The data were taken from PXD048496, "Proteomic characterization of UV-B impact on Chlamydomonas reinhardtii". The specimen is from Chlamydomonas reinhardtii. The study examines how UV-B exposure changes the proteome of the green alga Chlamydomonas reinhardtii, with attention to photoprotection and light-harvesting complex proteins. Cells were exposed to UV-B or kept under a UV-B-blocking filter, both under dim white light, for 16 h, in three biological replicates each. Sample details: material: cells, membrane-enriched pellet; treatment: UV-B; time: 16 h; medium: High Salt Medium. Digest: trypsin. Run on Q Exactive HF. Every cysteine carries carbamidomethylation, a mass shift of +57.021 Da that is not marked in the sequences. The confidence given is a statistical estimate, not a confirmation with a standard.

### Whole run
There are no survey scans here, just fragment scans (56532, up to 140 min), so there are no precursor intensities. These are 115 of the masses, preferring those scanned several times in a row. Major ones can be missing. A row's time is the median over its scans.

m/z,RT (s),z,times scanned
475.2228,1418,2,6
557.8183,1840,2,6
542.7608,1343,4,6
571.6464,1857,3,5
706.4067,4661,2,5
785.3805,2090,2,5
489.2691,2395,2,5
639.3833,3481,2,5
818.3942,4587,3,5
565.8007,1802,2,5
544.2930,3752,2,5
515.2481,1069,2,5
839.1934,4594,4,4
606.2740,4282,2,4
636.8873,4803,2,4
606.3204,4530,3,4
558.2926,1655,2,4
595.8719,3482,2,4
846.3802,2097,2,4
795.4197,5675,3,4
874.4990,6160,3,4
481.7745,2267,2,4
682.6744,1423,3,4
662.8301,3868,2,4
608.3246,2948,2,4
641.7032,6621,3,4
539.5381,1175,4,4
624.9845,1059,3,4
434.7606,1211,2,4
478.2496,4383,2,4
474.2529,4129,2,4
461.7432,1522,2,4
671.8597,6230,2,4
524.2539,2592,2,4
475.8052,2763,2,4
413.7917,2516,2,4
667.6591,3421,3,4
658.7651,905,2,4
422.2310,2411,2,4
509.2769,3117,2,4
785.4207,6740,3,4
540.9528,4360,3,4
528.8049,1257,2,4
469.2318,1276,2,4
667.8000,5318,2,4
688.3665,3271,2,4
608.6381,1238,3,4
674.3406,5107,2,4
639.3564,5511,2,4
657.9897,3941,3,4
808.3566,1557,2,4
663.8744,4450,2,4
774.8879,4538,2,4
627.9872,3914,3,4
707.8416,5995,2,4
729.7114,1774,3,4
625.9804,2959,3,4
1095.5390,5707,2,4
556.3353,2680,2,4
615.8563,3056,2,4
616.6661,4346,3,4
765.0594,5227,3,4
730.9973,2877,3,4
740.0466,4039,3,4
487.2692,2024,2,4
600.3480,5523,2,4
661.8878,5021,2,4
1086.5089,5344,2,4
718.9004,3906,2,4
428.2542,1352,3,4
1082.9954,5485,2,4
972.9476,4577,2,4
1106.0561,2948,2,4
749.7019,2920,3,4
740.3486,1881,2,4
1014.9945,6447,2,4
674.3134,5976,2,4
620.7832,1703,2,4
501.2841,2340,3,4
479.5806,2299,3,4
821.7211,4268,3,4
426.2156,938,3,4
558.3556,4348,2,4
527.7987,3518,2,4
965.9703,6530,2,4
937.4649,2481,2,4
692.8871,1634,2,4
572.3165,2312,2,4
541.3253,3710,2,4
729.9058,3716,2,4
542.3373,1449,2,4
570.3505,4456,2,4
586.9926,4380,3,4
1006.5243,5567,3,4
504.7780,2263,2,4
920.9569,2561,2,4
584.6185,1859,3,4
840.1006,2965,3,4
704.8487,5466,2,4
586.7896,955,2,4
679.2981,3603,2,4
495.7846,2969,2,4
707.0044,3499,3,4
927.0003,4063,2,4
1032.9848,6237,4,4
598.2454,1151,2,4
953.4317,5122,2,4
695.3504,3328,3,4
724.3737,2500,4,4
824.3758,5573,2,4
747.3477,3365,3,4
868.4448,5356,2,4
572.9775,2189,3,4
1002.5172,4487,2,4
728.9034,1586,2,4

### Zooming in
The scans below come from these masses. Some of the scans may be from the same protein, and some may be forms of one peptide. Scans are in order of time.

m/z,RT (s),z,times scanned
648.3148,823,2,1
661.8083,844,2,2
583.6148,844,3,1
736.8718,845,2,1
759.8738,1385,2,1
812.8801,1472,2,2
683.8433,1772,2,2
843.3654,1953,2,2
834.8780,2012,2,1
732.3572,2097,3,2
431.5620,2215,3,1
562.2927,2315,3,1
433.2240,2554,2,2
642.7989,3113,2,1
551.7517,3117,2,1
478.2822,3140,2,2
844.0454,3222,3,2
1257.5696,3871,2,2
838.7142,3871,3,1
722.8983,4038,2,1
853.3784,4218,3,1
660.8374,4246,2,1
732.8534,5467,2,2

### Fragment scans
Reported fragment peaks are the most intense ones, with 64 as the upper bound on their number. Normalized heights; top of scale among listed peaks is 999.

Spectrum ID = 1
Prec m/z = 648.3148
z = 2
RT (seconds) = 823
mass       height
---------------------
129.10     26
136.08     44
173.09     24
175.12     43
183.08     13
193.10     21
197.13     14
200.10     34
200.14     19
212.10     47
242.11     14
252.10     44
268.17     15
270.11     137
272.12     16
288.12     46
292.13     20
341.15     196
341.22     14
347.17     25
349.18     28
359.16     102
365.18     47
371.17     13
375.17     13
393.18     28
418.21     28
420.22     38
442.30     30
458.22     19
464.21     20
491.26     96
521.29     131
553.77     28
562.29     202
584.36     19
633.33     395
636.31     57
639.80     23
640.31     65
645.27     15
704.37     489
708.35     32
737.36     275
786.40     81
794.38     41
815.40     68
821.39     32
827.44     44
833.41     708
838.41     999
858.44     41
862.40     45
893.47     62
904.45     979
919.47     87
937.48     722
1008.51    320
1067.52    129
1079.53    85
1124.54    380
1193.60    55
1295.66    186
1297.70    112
Candidate sequences:
#1 [Formyl]-ASTAVTTDMSKR [0.75]
#2 AST[Formyl]AVTTDMSKR [0.05]
#3 AS[Formyl]TAVTTDMSKR [0.05]
From: Ferredoxin--NADP reductase, chloroplastic (PETH, P53991)
What each peak is (top candidate): y1 at 175.12 | b3-H2O at 270.11 | b3 at 288.12 | b4-H2O at 341.15 | int(MSK) at 347.17 | b4 at 359.16 | b5 at 458.22 | y4 at 521.29 | y5 at 636.31 | parent-NH3 2+ at 639.80 | y6 at 737.36 | y7-NH3 at 821.39 | y7 at 838.41 | y8-H2O at 919.47 | y8 at 937.48 | y9 at 1008.51

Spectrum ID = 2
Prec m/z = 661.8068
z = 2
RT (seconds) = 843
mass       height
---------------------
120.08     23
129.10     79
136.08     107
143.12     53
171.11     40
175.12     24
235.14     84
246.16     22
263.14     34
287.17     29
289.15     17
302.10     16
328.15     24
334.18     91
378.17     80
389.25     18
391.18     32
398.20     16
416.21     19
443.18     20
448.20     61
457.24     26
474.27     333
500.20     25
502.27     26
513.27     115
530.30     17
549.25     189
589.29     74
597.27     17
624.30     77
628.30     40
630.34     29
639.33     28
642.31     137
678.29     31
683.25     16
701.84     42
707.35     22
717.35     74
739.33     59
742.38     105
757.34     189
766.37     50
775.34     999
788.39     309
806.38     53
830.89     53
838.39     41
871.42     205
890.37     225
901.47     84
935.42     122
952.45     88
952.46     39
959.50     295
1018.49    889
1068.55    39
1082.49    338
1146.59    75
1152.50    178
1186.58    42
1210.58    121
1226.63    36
Candidate sequences:
#1 AVYVDPETGKED [0.99]
From: Ferredoxin--NADP reductase, chloroplastic (PETH, P53991)
What each peak is: imm(Y) at 136.08 | a2 at 143.12 | b2 at 171.11 | int(TGK) at 287.17 | int(PET) at 328.15 | b3 at 334.18 | int(YVD) at 378.17 | y3 at 391.18 | int(ETGK) at 416.21 | int(DPET) at 443.18 | y4 at 448.20 | int(PETGK) at 513.27 | y5 at 549.25 | int(PETGKE) at 642.31 | y6 at 678.29 | y7-H2O at 757.34 | y7 at 775.34 | y8 at 890.37 | y10 at 1152.50

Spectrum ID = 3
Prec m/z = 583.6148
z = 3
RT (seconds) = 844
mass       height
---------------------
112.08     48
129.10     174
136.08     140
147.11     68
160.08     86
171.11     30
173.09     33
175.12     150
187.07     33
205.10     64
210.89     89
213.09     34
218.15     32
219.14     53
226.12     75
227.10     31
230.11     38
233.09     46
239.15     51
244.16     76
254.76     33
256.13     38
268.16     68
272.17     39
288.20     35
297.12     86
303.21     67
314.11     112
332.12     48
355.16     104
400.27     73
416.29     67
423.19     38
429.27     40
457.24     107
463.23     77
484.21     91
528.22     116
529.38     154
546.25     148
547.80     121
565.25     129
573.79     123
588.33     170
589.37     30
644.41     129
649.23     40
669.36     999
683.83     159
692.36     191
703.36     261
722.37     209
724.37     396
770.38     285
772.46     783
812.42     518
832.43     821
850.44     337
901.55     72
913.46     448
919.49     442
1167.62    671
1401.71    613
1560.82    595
Candidate sequences:
#1 MTDPEQQM[Oxidation]GADIIKR [0.99]
From: Uncharacterized protein (CHLRE_17g741450v5, A0A2K3CRS9)
What each peak is: y1 at 175.12 | a2 at 205.10 | b2 at 233.09 | y2 at 303.21 | y3 at 416.29 | y4 at 529.38 | y5 at 644.41 | y12-H2O 2+ at 692.36 | y7 at 772.46 | y8 at 919.49 | y12 at 1401.71

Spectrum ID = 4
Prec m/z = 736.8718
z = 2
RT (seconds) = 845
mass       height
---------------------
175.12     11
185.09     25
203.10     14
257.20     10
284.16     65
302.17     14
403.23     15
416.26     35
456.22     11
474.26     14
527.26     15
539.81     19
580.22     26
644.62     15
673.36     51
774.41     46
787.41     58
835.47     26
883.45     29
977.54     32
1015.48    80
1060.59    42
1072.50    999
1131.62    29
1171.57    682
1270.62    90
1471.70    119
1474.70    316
Candidate sequences:
#1 TTVVGD[Dehydrated]GSTAADVAAR [0.65]
#2 TTVVGDGS[Dehydrated]TAADVAAR [0.20]
From: Uncharacterized protein (CHLRE_17g741450v5, A0A2K3CRS9)
What each peak is (top candidate): y1 at 175.12 | b2-H2O at 185.09 | b2 at 203.10 | b3-H2O at 284.16 | b3 at 302.17 | y4 at 416.26 | y7 at 673.36 | y8 at 774.41 | y11 at 1015.48 | y12 at 1072.50 | y13 at 1171.57 | y14 at 1270.62

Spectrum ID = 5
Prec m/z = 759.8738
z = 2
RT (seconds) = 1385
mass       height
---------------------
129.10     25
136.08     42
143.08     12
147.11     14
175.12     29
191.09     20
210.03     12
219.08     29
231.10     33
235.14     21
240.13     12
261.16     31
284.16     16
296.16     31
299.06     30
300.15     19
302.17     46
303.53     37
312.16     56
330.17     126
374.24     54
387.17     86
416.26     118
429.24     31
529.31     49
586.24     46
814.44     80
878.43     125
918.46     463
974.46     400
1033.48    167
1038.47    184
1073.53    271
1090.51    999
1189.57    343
Candidate sequences:
#1 [Formyl]-TTVVGDGSTAADVAAR [0.35]
From: Uncharacterized protein (CHLRE_17g741450v5, A0A2K3CRS9), if the peptide is right
What each peak is: int(AA) at 143.08 | y1 at 175.12 | b2 at 231.10 | a3 at 302.17 | b3-H2O at 312.16 | b3 at 330.17 | y4 at 416.26 | b4 at 429.24 | y10 at 918.46 | y11 at 1033.48 | y12 at 1090.51 | y13 at 1189.57

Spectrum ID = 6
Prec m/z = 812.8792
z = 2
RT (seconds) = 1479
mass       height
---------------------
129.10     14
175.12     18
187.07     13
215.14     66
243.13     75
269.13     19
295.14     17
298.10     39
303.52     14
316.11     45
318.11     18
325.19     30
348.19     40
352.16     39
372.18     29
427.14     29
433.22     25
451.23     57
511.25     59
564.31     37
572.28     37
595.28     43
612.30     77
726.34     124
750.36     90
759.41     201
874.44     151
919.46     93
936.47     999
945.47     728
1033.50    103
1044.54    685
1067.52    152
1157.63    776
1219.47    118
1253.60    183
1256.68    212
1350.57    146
Candidate sequences:
#1 LEEGEMPLNTYSNK [0.99]
From: Ferredoxin--NADP reductase, chloroplastic (PETH, P53991)
What each peak is: y1-H2O at 129.10 | a2 at 215.14 | b2 at 243.13 | int(EEG-H2O) at 298.10 | int(EEG) at 316.11 | int(GEM) at 318.11 | int(PLN) at 325.19 | y3 at 348.19 | b3 at 372.18 | y4 at 511.25 | y5-NH3 at 595.28 | y5 at 612.30 | y6 at 726.34 | y8-NH3 at 919.46 | y8 at 936.47 | y9 at 1067.52 | y11 at 1253.60

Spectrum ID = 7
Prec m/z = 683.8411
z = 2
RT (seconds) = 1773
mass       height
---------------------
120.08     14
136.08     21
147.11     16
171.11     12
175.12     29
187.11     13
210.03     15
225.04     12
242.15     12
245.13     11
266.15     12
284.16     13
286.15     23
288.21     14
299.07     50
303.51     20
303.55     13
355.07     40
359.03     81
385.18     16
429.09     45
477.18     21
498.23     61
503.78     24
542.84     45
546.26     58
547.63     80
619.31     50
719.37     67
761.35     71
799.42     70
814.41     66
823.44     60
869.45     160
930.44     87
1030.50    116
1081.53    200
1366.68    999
Candidate sequences:
#1 [Formyl]-TRPDGEVFVYR [0.85]
From: Plastid lipid-associated protein/fibrillin conserved domain-containing protein (CHLRE_03g197650v5, A0A2K3DYR0)
What each peak is: imm(F) at 120.08 | imm(Y) at 136.08 | y1 at 175.12 | b2 at 286.15 | b4 at 498.23 | y10 2+ at 619.31 | y7 at 869.45 | b8 at 930.44 | y9 at 1081.53 | parent at 1366.68

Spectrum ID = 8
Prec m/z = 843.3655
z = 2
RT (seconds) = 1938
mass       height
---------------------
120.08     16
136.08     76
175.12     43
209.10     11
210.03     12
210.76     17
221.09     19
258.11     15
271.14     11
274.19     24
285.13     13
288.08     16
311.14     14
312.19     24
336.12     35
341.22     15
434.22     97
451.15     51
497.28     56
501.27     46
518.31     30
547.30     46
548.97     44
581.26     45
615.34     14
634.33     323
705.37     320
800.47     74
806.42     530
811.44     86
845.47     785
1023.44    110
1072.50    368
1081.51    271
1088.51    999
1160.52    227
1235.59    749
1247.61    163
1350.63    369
Candidate sequences:
#1 YGDDFD[Dehydrated]GQTASLCVR [0.85]
From: a variant or close relative of Ferredoxin--NADP reductase, chloroplastic (PETH, P53991)
What each peak is: imm(F) at 120.08 | imm(Y) at 136.08 | y1 at 175.12 | b2 at 221.09 | y2 at 274.19 | int(GDD) at 288.08 | b3 at 336.12 | y3 at 434.22 | b4 at 451.15 | y4 at 547.30 | y5 at 634.33 | y6 at 705.37 | y7 at 806.42 | y10 at 1088.51 | y11 at 1235.59 | y12 at 1350.63

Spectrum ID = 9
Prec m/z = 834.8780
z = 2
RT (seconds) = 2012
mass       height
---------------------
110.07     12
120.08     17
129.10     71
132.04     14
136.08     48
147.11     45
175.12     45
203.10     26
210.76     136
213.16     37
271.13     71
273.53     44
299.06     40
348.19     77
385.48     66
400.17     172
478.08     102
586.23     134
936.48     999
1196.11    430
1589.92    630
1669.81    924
Candidate sequences:
#1 [Formyl]-LEEGEM[Oxidation]PLNTYSNK [0.40]
From: Ferredoxin--NADP reductase, chloroplastic (PETH, P53991), if the peptide is right
What each peak is: y1-H2O at 129.10 | imm(Y) at 136.08 | y1 at 147.11 | b2 at 271.13 | y3 at 348.19 | b3 at 400.17 | y8 at 936.48

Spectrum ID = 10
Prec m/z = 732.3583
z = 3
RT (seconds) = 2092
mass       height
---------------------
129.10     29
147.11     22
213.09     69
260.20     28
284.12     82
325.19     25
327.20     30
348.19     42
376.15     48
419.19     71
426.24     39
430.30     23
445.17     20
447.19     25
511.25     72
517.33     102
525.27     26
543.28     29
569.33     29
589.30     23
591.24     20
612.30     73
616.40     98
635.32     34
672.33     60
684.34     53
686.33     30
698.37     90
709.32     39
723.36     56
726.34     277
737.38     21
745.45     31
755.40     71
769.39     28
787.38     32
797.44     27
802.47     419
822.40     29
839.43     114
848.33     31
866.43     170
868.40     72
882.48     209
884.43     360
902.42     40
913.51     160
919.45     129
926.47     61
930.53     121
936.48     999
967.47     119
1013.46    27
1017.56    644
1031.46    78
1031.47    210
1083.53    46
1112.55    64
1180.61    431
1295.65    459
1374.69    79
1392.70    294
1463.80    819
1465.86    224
Compared with scan 6, the neutral mass is about 570.31 Da heavier. The peaks in common include that scan's y3, y4, y5, y6 and y8.
Candidate sequences:
#1 [Formyl]-TVPTKLEEGEM[Oxidation]PLNTYSNK [0.85]
From: Ferredoxin--NADP reductase, chloroplastic (PETH, P53991)
What each peak is: y1-H2O at 129.10 | y1 at 147.11 | int(PLN) at 325.19 | int(PTK) at 327.20 | y3 at 348.19 | int(PLNT) at 426.24 | y4 at 511.25 | int(PTKLE) at 569.33 | int(PLNTY) at 589.30 | y5 at 612.30 | int(PTKLEE) at 698.37 | y6-NH3 at 709.32 | y6 at 726.34 | b7 at 797.44 | y7-NH3 at 822.40 | y7 at 839.43 | y8-NH3 at 919.45 | b8 at 926.47 | y8 at 936.48 | b10 at 1112.55

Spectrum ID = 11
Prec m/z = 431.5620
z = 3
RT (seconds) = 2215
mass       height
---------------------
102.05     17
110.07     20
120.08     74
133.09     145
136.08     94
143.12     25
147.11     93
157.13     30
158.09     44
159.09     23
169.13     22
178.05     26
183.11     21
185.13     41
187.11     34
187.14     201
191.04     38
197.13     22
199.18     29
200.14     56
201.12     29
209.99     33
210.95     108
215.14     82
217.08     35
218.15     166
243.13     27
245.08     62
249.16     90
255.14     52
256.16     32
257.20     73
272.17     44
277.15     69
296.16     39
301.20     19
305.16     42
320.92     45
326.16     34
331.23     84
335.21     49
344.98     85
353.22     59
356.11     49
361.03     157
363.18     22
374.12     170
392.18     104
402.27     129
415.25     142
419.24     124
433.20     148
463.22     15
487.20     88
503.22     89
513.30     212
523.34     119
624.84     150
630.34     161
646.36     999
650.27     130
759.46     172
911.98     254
Candidate sequences:
#1 LYDEELQAIAK [0.99]
From: Ferredoxin--NADP reductase, chloroplastic (PETH, P53991)
What each peak is: imm(E) at 102.05 | imm(Y) at 136.08 | y1 at 147.11 | y2-H2O at 200.14 | y2-NH3 at 201.12 | y2 at 218.15 | a2 at 249.16 | int(AIA) at 256.16 | b2 at 277.15 | y3 at 331.23 | int(DEE-H2O) at 356.11 | int(DEE) at 374.12 | b3 at 392.18 | y4 at 402.27 | int(DEEL) at 487.20 | b4-H2O at 503.22 | y5-NH3 at 513.30 | b5 at 650.27

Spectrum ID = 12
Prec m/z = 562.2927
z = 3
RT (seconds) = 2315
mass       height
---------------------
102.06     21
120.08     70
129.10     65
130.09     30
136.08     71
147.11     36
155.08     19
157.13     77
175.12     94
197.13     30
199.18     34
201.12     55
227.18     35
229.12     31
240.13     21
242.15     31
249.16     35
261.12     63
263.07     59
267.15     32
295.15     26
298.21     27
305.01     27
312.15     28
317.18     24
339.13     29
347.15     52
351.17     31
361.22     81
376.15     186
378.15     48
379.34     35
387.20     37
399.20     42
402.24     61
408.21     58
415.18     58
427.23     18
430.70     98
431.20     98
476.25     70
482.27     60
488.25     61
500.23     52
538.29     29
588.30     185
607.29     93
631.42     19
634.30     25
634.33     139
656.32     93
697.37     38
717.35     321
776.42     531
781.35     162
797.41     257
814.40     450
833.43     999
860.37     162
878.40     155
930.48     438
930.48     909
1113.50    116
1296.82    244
Candidate sequences:
#1 AAVEEGVVPGGGCTLLR [0.90]
From: Uncharacterized protein (CHLRE_17g741450v5, A0A2K3CRS9)
What each peak is: imm(E) at 102.06 | y1 at 175.12 | b3 at 242.15 | int(VEEG) at 415.18 | int(CTLL) at 488.25 | b7 at 656.32 | y7 at 776.42 | y8 at 833.43 | y9 at 930.48

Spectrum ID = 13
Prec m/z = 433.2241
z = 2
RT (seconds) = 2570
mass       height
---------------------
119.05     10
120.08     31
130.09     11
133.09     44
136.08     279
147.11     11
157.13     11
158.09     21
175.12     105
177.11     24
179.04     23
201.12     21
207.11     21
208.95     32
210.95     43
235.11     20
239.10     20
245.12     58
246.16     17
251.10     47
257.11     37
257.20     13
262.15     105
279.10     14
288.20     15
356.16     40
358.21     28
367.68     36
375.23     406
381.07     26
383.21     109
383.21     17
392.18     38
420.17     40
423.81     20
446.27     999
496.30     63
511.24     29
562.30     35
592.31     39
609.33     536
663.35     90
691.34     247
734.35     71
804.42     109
Candidate sequences:
#1 [Formyl]-LDYALSR [0.85]
From: Ferredoxin--NADP reductase, chloroplastic (PETH, P53991)
What each peak is: imm(Y) at 136.08 | y1-NH3 at 158.09 | y1 at 175.12 | int(LS) at 201.12 | int(YA-CO) at 207.11 | int(YA) at 235.11 | b2-H2O at 239.10 | y2-NH3 at 245.12 | int(DY-CO) at 251.10 | b2 at 257.11 | y2 at 262.15 | int(DY) at 279.10 | y3-NH3 at 358.21 | y3 at 375.23 | a3 at 392.18 | b3 at 420.17 | y4 at 446.27 | y5-NH3 at 592.31 | y5 at 609.33

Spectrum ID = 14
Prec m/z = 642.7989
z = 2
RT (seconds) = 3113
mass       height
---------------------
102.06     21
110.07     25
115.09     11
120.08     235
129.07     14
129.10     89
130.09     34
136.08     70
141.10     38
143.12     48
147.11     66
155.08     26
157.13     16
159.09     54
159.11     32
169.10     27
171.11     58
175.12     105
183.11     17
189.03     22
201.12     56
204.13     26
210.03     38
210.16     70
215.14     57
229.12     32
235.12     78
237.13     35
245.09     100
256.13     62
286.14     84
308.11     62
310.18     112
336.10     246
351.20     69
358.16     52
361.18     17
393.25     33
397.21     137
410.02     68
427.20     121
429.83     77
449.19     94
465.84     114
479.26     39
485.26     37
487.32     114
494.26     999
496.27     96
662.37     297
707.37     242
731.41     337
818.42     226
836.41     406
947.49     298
Candidate sequences:
#1 [Formyl]-CFIENVPSYK [0.90]
From: Ferredoxin--NADP reductase, chloroplastic (PETH, P53991)
What each peak is: imm(E) at 102.06 | imm(F) at 120.08 | y1-H2O at 129.10 | y1-NH3 at 130.09 | imm(Y) at 136.08 | y1 at 147.11 | b1 at 189.03 | a2 at 308.11 | y2 at 310.18 | b2 at 336.10 | y3 at 397.21 | b3 at 449.19 | y4 at 494.26 | y6 at 707.37 | y7-H2O at 818.42 | y7 at 836.41

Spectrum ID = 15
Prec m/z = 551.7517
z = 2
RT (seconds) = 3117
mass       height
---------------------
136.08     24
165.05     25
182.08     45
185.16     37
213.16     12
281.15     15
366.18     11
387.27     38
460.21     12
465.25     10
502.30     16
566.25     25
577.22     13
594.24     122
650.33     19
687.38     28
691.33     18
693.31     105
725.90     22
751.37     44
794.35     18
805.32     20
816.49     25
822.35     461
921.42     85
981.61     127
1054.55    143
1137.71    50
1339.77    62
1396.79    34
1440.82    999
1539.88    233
Candidate sequences:
#1 [Formyl]-NQWHVEVY [0.85]
From: Ferredoxin--NADP reductase, chloroplastic (PETH, P53991)
What each peak is: imm(Y) at 136.08 | y1 at 182.08 | y2 at 281.15 | int(HVE) at 366.18 | a4 at 566.25 | b4-NH3 at 577.22 | b4 at 594.24 | b5 at 693.31 | b6-NH3 at 805.32 | b6 at 822.35 | b7 at 921.42

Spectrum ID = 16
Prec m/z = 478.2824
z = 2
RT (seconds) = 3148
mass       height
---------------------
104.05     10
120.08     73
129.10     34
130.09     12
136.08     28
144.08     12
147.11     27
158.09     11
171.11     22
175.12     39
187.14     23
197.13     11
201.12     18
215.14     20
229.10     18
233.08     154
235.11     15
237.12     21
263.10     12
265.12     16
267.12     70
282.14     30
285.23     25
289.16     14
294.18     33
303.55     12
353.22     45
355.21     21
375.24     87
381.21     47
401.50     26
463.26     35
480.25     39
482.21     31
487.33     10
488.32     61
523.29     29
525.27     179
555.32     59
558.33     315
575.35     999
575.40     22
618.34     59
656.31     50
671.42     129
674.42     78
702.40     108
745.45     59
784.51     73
Candidate sequences:
#1 [Gln->pyro-Glu]-QVAVSILSR [0.99]
From: PTC1m (PTC1p, A8HYL9)
What each peak is: y1-NH3 at 158.09 | int(VA) at 171.11 | y1 at 175.12 | int(SI) at 201.12 | b3-NH3 at 265.12 | b3 at 282.14 | a4 at 353.22 | y3 at 375.24 | b4 at 381.21 | y4 at 488.32 | y5-NH3 at 558.33 | y5 at 575.35 | y6 at 674.42 | y7 at 745.45

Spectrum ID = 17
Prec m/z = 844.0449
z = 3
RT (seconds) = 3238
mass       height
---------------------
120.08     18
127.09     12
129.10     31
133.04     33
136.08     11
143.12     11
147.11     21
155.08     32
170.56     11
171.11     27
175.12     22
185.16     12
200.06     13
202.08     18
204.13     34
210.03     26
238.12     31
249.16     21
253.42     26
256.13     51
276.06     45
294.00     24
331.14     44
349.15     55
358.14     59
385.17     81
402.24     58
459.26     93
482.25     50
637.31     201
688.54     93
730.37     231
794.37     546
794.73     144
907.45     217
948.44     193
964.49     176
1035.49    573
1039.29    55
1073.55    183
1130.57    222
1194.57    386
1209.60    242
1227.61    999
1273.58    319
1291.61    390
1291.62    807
Candidate sequences:
#1 GLCSNFLCDATPGTEISM[Oxidation]TGPTGK [0.90]
From: Ferredoxin--NADP reductase, chloroplastic (PETH, P53991)
What each peak is: imm(F) at 120.08 | y1-H2O at 129.10 | imm(C(cam)) at 133.04 | a2 at 143.12 | y1 at 147.11 | b2 at 171.11 | y2 at 204.13 | int(TPG-H2O) at 238.12 | int(TPG) at 256.13 | b3 at 331.14 | int(SNF) at 349.15 | int(DATP) at 385.17 | y4 at 402.24 | y5 at 459.26 | y13-H2O 2+ at 637.31 | y8 at 794.37 | y9 at 907.45 | y11-CH4SO at 1073.55 | y12-CH4SO at 1130.57 | y12 at 1194.57 | y13 at 1291.62

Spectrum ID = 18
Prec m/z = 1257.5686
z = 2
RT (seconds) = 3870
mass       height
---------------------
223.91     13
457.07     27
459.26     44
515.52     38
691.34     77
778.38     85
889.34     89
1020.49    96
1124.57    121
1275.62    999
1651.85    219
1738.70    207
Against scan 17, this peptide measures about 15.99 Da lighter. Recurring here: that scan's y5. Shifted by that mass: scan 17's y8 to 778.38, y13 to 1275.62.
Candidate sequences:
#1 GLCSNFLCDATPGTEISMTGPTGK [0.60]
From: Ferredoxin--NADP reductase, chloroplastic (PETH, P53991), if the peptide is right
What each peak is: y5 at 459.26 | y7 at 691.34 | y8 at 778.38 | y10 at 1020.49 | y13 at 1275.62

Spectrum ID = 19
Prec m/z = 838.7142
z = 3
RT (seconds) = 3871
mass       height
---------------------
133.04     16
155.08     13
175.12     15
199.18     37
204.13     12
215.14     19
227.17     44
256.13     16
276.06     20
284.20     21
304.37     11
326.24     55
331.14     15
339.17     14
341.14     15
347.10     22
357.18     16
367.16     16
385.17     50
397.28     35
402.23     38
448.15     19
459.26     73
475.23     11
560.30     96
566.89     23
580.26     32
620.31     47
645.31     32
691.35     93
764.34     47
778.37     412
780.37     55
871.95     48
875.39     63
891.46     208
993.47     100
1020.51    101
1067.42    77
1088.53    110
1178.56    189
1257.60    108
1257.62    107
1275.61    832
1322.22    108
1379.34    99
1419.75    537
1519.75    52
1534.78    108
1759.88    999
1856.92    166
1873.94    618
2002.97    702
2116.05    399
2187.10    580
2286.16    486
Relative to scan 17, the neutral mass is about 15.99 Da lighter. Shared peaks include that scan's b3, y2, y4 and y5. Moved by the same mass: that scan's y8 to 778.37, y9 to 891.46, y12 to 1178.56, y13 to 1275.61.
Candidate sequences:
#1 GLCSNFLCDATPGTEISMTGPTGK [0.99]
From: Ferredoxin--NADP reductase, chloroplastic (PETH, P53991)
What each peak is: imm(C(cam)) at 133.04 | y2 at 204.13 | int(TPG) at 256.13 | b3 at 331.14 | int(CDA) at 347.10 | int(TPGT) at 357.18 | int(DATP) at 385.17 | y4 at 402.23 | int(CDAT) at 448.15 | y5 at 459.26 | y6 at 560.30 | y7 at 691.35 | y8 at 778.37 | y9 at 891.46 | y10 at 1020.51 | b9 at 1067.42 | y12 at 1178.56 | y13-H2O at 1257.62 | y13 at 1275.61
Probable second peptide in the scan: IIVAIENPQDICVLSARPYGQR, 3+, precursor 838.12. Ions: y1 at 175.12 | b2 at 227.17 | b3 at 326.24 | b4 at 397.28 | y5 at 620.31 | y12 at 1419.75 | y13 at 1534.78 | y15 at 1759.88 | y16 at 1873.94 | y17 at 2002.97 | y18 at 2116.05 | y19 at 2187.10 | y20 at 2286.16

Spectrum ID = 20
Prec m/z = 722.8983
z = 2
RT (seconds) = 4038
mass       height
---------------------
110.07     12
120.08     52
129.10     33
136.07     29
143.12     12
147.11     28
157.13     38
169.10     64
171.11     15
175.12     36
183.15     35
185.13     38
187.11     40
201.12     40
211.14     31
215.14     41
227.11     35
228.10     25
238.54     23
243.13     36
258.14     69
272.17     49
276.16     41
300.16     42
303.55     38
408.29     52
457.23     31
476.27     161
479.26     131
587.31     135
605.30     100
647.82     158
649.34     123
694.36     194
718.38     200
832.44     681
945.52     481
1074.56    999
Candidate sequences:
#1 VSALELDIQSLEK [0.99]
From: PTC1m (PTC1p, A8HYL9)
What each peak is: y1-H2O at 129.10 | y1 at 147.11 | int(AL-CO) at 157.13 | b2-H2O at 169.10 | int(AL) at 185.13 | b2 at 187.11 | int(SL) at 201.12 | int(LE-CO) at 215.14 | int(LE) at 243.13 | b3 at 258.14 | y2 at 276.16 | y4 at 476.27 | y5-NH3 at 587.31 | y7 at 832.44 | y8 at 945.52 | y9 at 1074.56

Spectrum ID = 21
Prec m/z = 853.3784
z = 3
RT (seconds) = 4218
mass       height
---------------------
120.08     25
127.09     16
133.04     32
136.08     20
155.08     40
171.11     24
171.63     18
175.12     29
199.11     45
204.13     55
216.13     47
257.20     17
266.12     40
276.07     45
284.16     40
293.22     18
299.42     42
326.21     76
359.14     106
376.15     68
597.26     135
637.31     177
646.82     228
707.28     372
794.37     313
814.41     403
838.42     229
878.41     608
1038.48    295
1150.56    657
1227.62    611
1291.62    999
Candidate sequences:
#1 [Formyl]-GLCSNFLCDATPGTEISM[Oxidation]TGPTGK [0.40]
From: Ferredoxin--NADP reductase, chloroplastic (PETH, P53991), if the peptide is right
What each peak is: imm(F) at 120.08 | imm(C(cam)) at 133.04 | a2 at 171.11 | b2 at 199.11 | y2 at 204.13 | b3 at 359.14 | y13-H2O 2+ at 637.31 | b6 at 707.28 | y8 at 794.37 | y13-CH4SO at 1227.62 | y13 at 1291.62

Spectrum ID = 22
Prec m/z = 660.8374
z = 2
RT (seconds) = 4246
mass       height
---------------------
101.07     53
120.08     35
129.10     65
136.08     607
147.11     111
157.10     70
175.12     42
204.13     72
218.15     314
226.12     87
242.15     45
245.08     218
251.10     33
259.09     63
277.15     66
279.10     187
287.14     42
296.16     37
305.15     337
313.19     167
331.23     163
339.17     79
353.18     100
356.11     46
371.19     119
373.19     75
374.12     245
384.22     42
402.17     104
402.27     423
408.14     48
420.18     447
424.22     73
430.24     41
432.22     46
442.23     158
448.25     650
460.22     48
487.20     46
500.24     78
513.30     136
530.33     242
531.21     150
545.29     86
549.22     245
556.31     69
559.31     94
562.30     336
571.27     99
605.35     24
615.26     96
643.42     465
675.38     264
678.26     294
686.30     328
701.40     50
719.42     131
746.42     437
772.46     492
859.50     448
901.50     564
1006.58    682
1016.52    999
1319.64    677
Relative to scan 11, this peptide measures about 28.00 Da heavier. Shared peaks include that scan's y1, y2, y3 and y4. Shifted by that mass: that scan's b2 to 305.15, b3 to 420.18, b5 to 678.26.
Candidate sequences:
#1 [Formyl]-LYDEELQAIAK [0.85]
From: Ferredoxin--NADP reductase, chloroplastic (PETH, P53991)
What each peak is: imm(Q) at 101.07 | y1-H2O at 129.10 | imm(Y) at 136.08 | y1 at 147.11 | y2 at 218.15 | int(LQ) at 242.15 | int(DE) at 245.08 | int(YD-CO) at 251.10 | int(EE) at 259.09 | a2 at 277.15 | int(YD) at 279.10 | b2-H2O at 287.14 | b2 at 305.15 | int(LQA) at 313.19 | y3 at 331.23 | int(ELQ-H2O) at 353.18 | int(DEE-H2O) at 356.11 | int(ELQ) at 371.19 | int(DEE) at 374.12 | int(QAIA) at 384.22 | b3-H2O at 402.17 | y4 at 402.27 | int(YDE) at 408.14 | b3 at 420.18 | int(ELQA) at 442.23 | int(DEEL) at 487.20 | y5-NH3 at 513.30 | y5 at 530.33 | b4-H2O at 531.21 | b4 at 549.22 | y6 at 643.42 | b5 at 678.26 | y7 at 772.46 | y8 at 901.50 | y9 at 1016.52

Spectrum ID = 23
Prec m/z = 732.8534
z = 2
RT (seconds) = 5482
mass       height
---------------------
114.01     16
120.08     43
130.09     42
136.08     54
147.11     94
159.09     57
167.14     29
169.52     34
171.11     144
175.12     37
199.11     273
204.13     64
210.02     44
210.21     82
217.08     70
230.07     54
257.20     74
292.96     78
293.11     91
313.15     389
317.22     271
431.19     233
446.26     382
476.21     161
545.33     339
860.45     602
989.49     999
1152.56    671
Candidate sequences:
#1 [Formyl]-GLNYEEWVEGLK [0.85]
From: Ferredoxin--NADP reductase, chloroplastic (PETH, P53991)
What each peak is: y1-NH3 at 130.09 | imm(Y) at 136.08 | y1 at 147.11 | imm(W) at 159.09 | a2 at 171.11 | b2 at 199.11 | int(YE) at 293.11 | b3 at 313.15 | y3 at 317.22 | y4 at 446.26 | b4 at 476.21 | y5 at 545.33 | y7 at 860.45 | y8 at 989.49 | y9 at 1152.56

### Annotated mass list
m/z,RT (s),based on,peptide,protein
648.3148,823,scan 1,[Formyl]-ASTAVTTDMSKR (site uncertain),PETH
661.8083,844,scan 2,AVYVDPETGKED,PETH
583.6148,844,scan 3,MTDPEQQM[Oxidation]GADIIKR,Uncharacterized protein (A0A2K3CRS9)
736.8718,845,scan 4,TTVVGD[Dehydrated]GSTAADVAAR (site uncertain),Uncharacterized protein (A0A2K3CRS9)
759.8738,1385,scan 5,[Formyl]-TTVVGDGSTAADVAAR (only a guess),"Uncharacterized protein (A0A2K3CRS9), if the peptide is right"
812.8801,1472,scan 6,LEEGEMPLNTYSNK,PETH
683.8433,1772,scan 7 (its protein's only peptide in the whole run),[Formyl]-TRPDGEVFVYR,Plastid lipid-associated protein/fibrillin conserved domain-containing protein (A0A2K3DYR0) (rests on one peptide)
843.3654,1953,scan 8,YGDDFD[Dehydrated]GQTASLCVR,a variant or close relative of PETH
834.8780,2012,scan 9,[Formyl]-LEEGEM[Oxidation]PLNTYSNK (only a guess),"PETH, if the peptide is right"
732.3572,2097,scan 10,[Formyl]-TVPTKLEEGEM[Oxidation]PLNTYSNK,PETH
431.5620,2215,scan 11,LYDEELQAIAK,PETH
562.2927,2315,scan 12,AAVEEGVVPGGGCTLLR,Uncharacterized protein (A0A2K3CRS9)
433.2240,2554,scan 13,[Formyl]-LDYALSR,PETH
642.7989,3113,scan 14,[Formyl]-CFIENVPSYK,PETH
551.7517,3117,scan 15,[Formyl]-NQWHVEVY,PETH
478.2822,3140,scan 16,[Gln->pyro-Glu]-QVAVSILSR,PTC1p
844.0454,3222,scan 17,GLCSNFLCDATPGTEISM[Oxidation]TGPTGK,PETH
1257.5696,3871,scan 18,GLCSNFLCDATPGTEISMTGPTGK (uncertain),"PETH, if the peptide is right"
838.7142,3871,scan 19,GLCSNFLCDATPGTEISMTGPTGK,PETH
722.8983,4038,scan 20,VSALELDIQSLEK,PTC1p
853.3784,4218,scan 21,[Formyl]-GLCSNFLCDATPGTEISM[Oxidation]TGPTGK (only a guess),"PETH, if the peptide is right"
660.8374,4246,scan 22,[Formyl]-LYDEELQAIAK,PETH
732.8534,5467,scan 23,[Formyl]-GLNYEEWVEGLK,PETH

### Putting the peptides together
- Scans 1, 2, 6, 8, 10, 11, 13, 14, 15, 17, 19, 22 and 23: 11 peptides of Ferredoxin--NADP reductase, chloroplastic (PETH, P53991) or of its close relatives. Scans 9, 18 and 21 may belong here too.
- Scans 3, 4 and 12: 3 peptides of Uncharacterized protein (CHLRE_17g741450v5, A0A2K3CRS9). These scans cover residues 360-375, 435-451 and 463-477 of its 581 residues. Scan 5 may belong here too.
- Scans 16 and 20: 2 peptides of PTC1m (PTC1p, A8HYL9). These scans cover residues 93-105 and 449-457 of its 805 residues.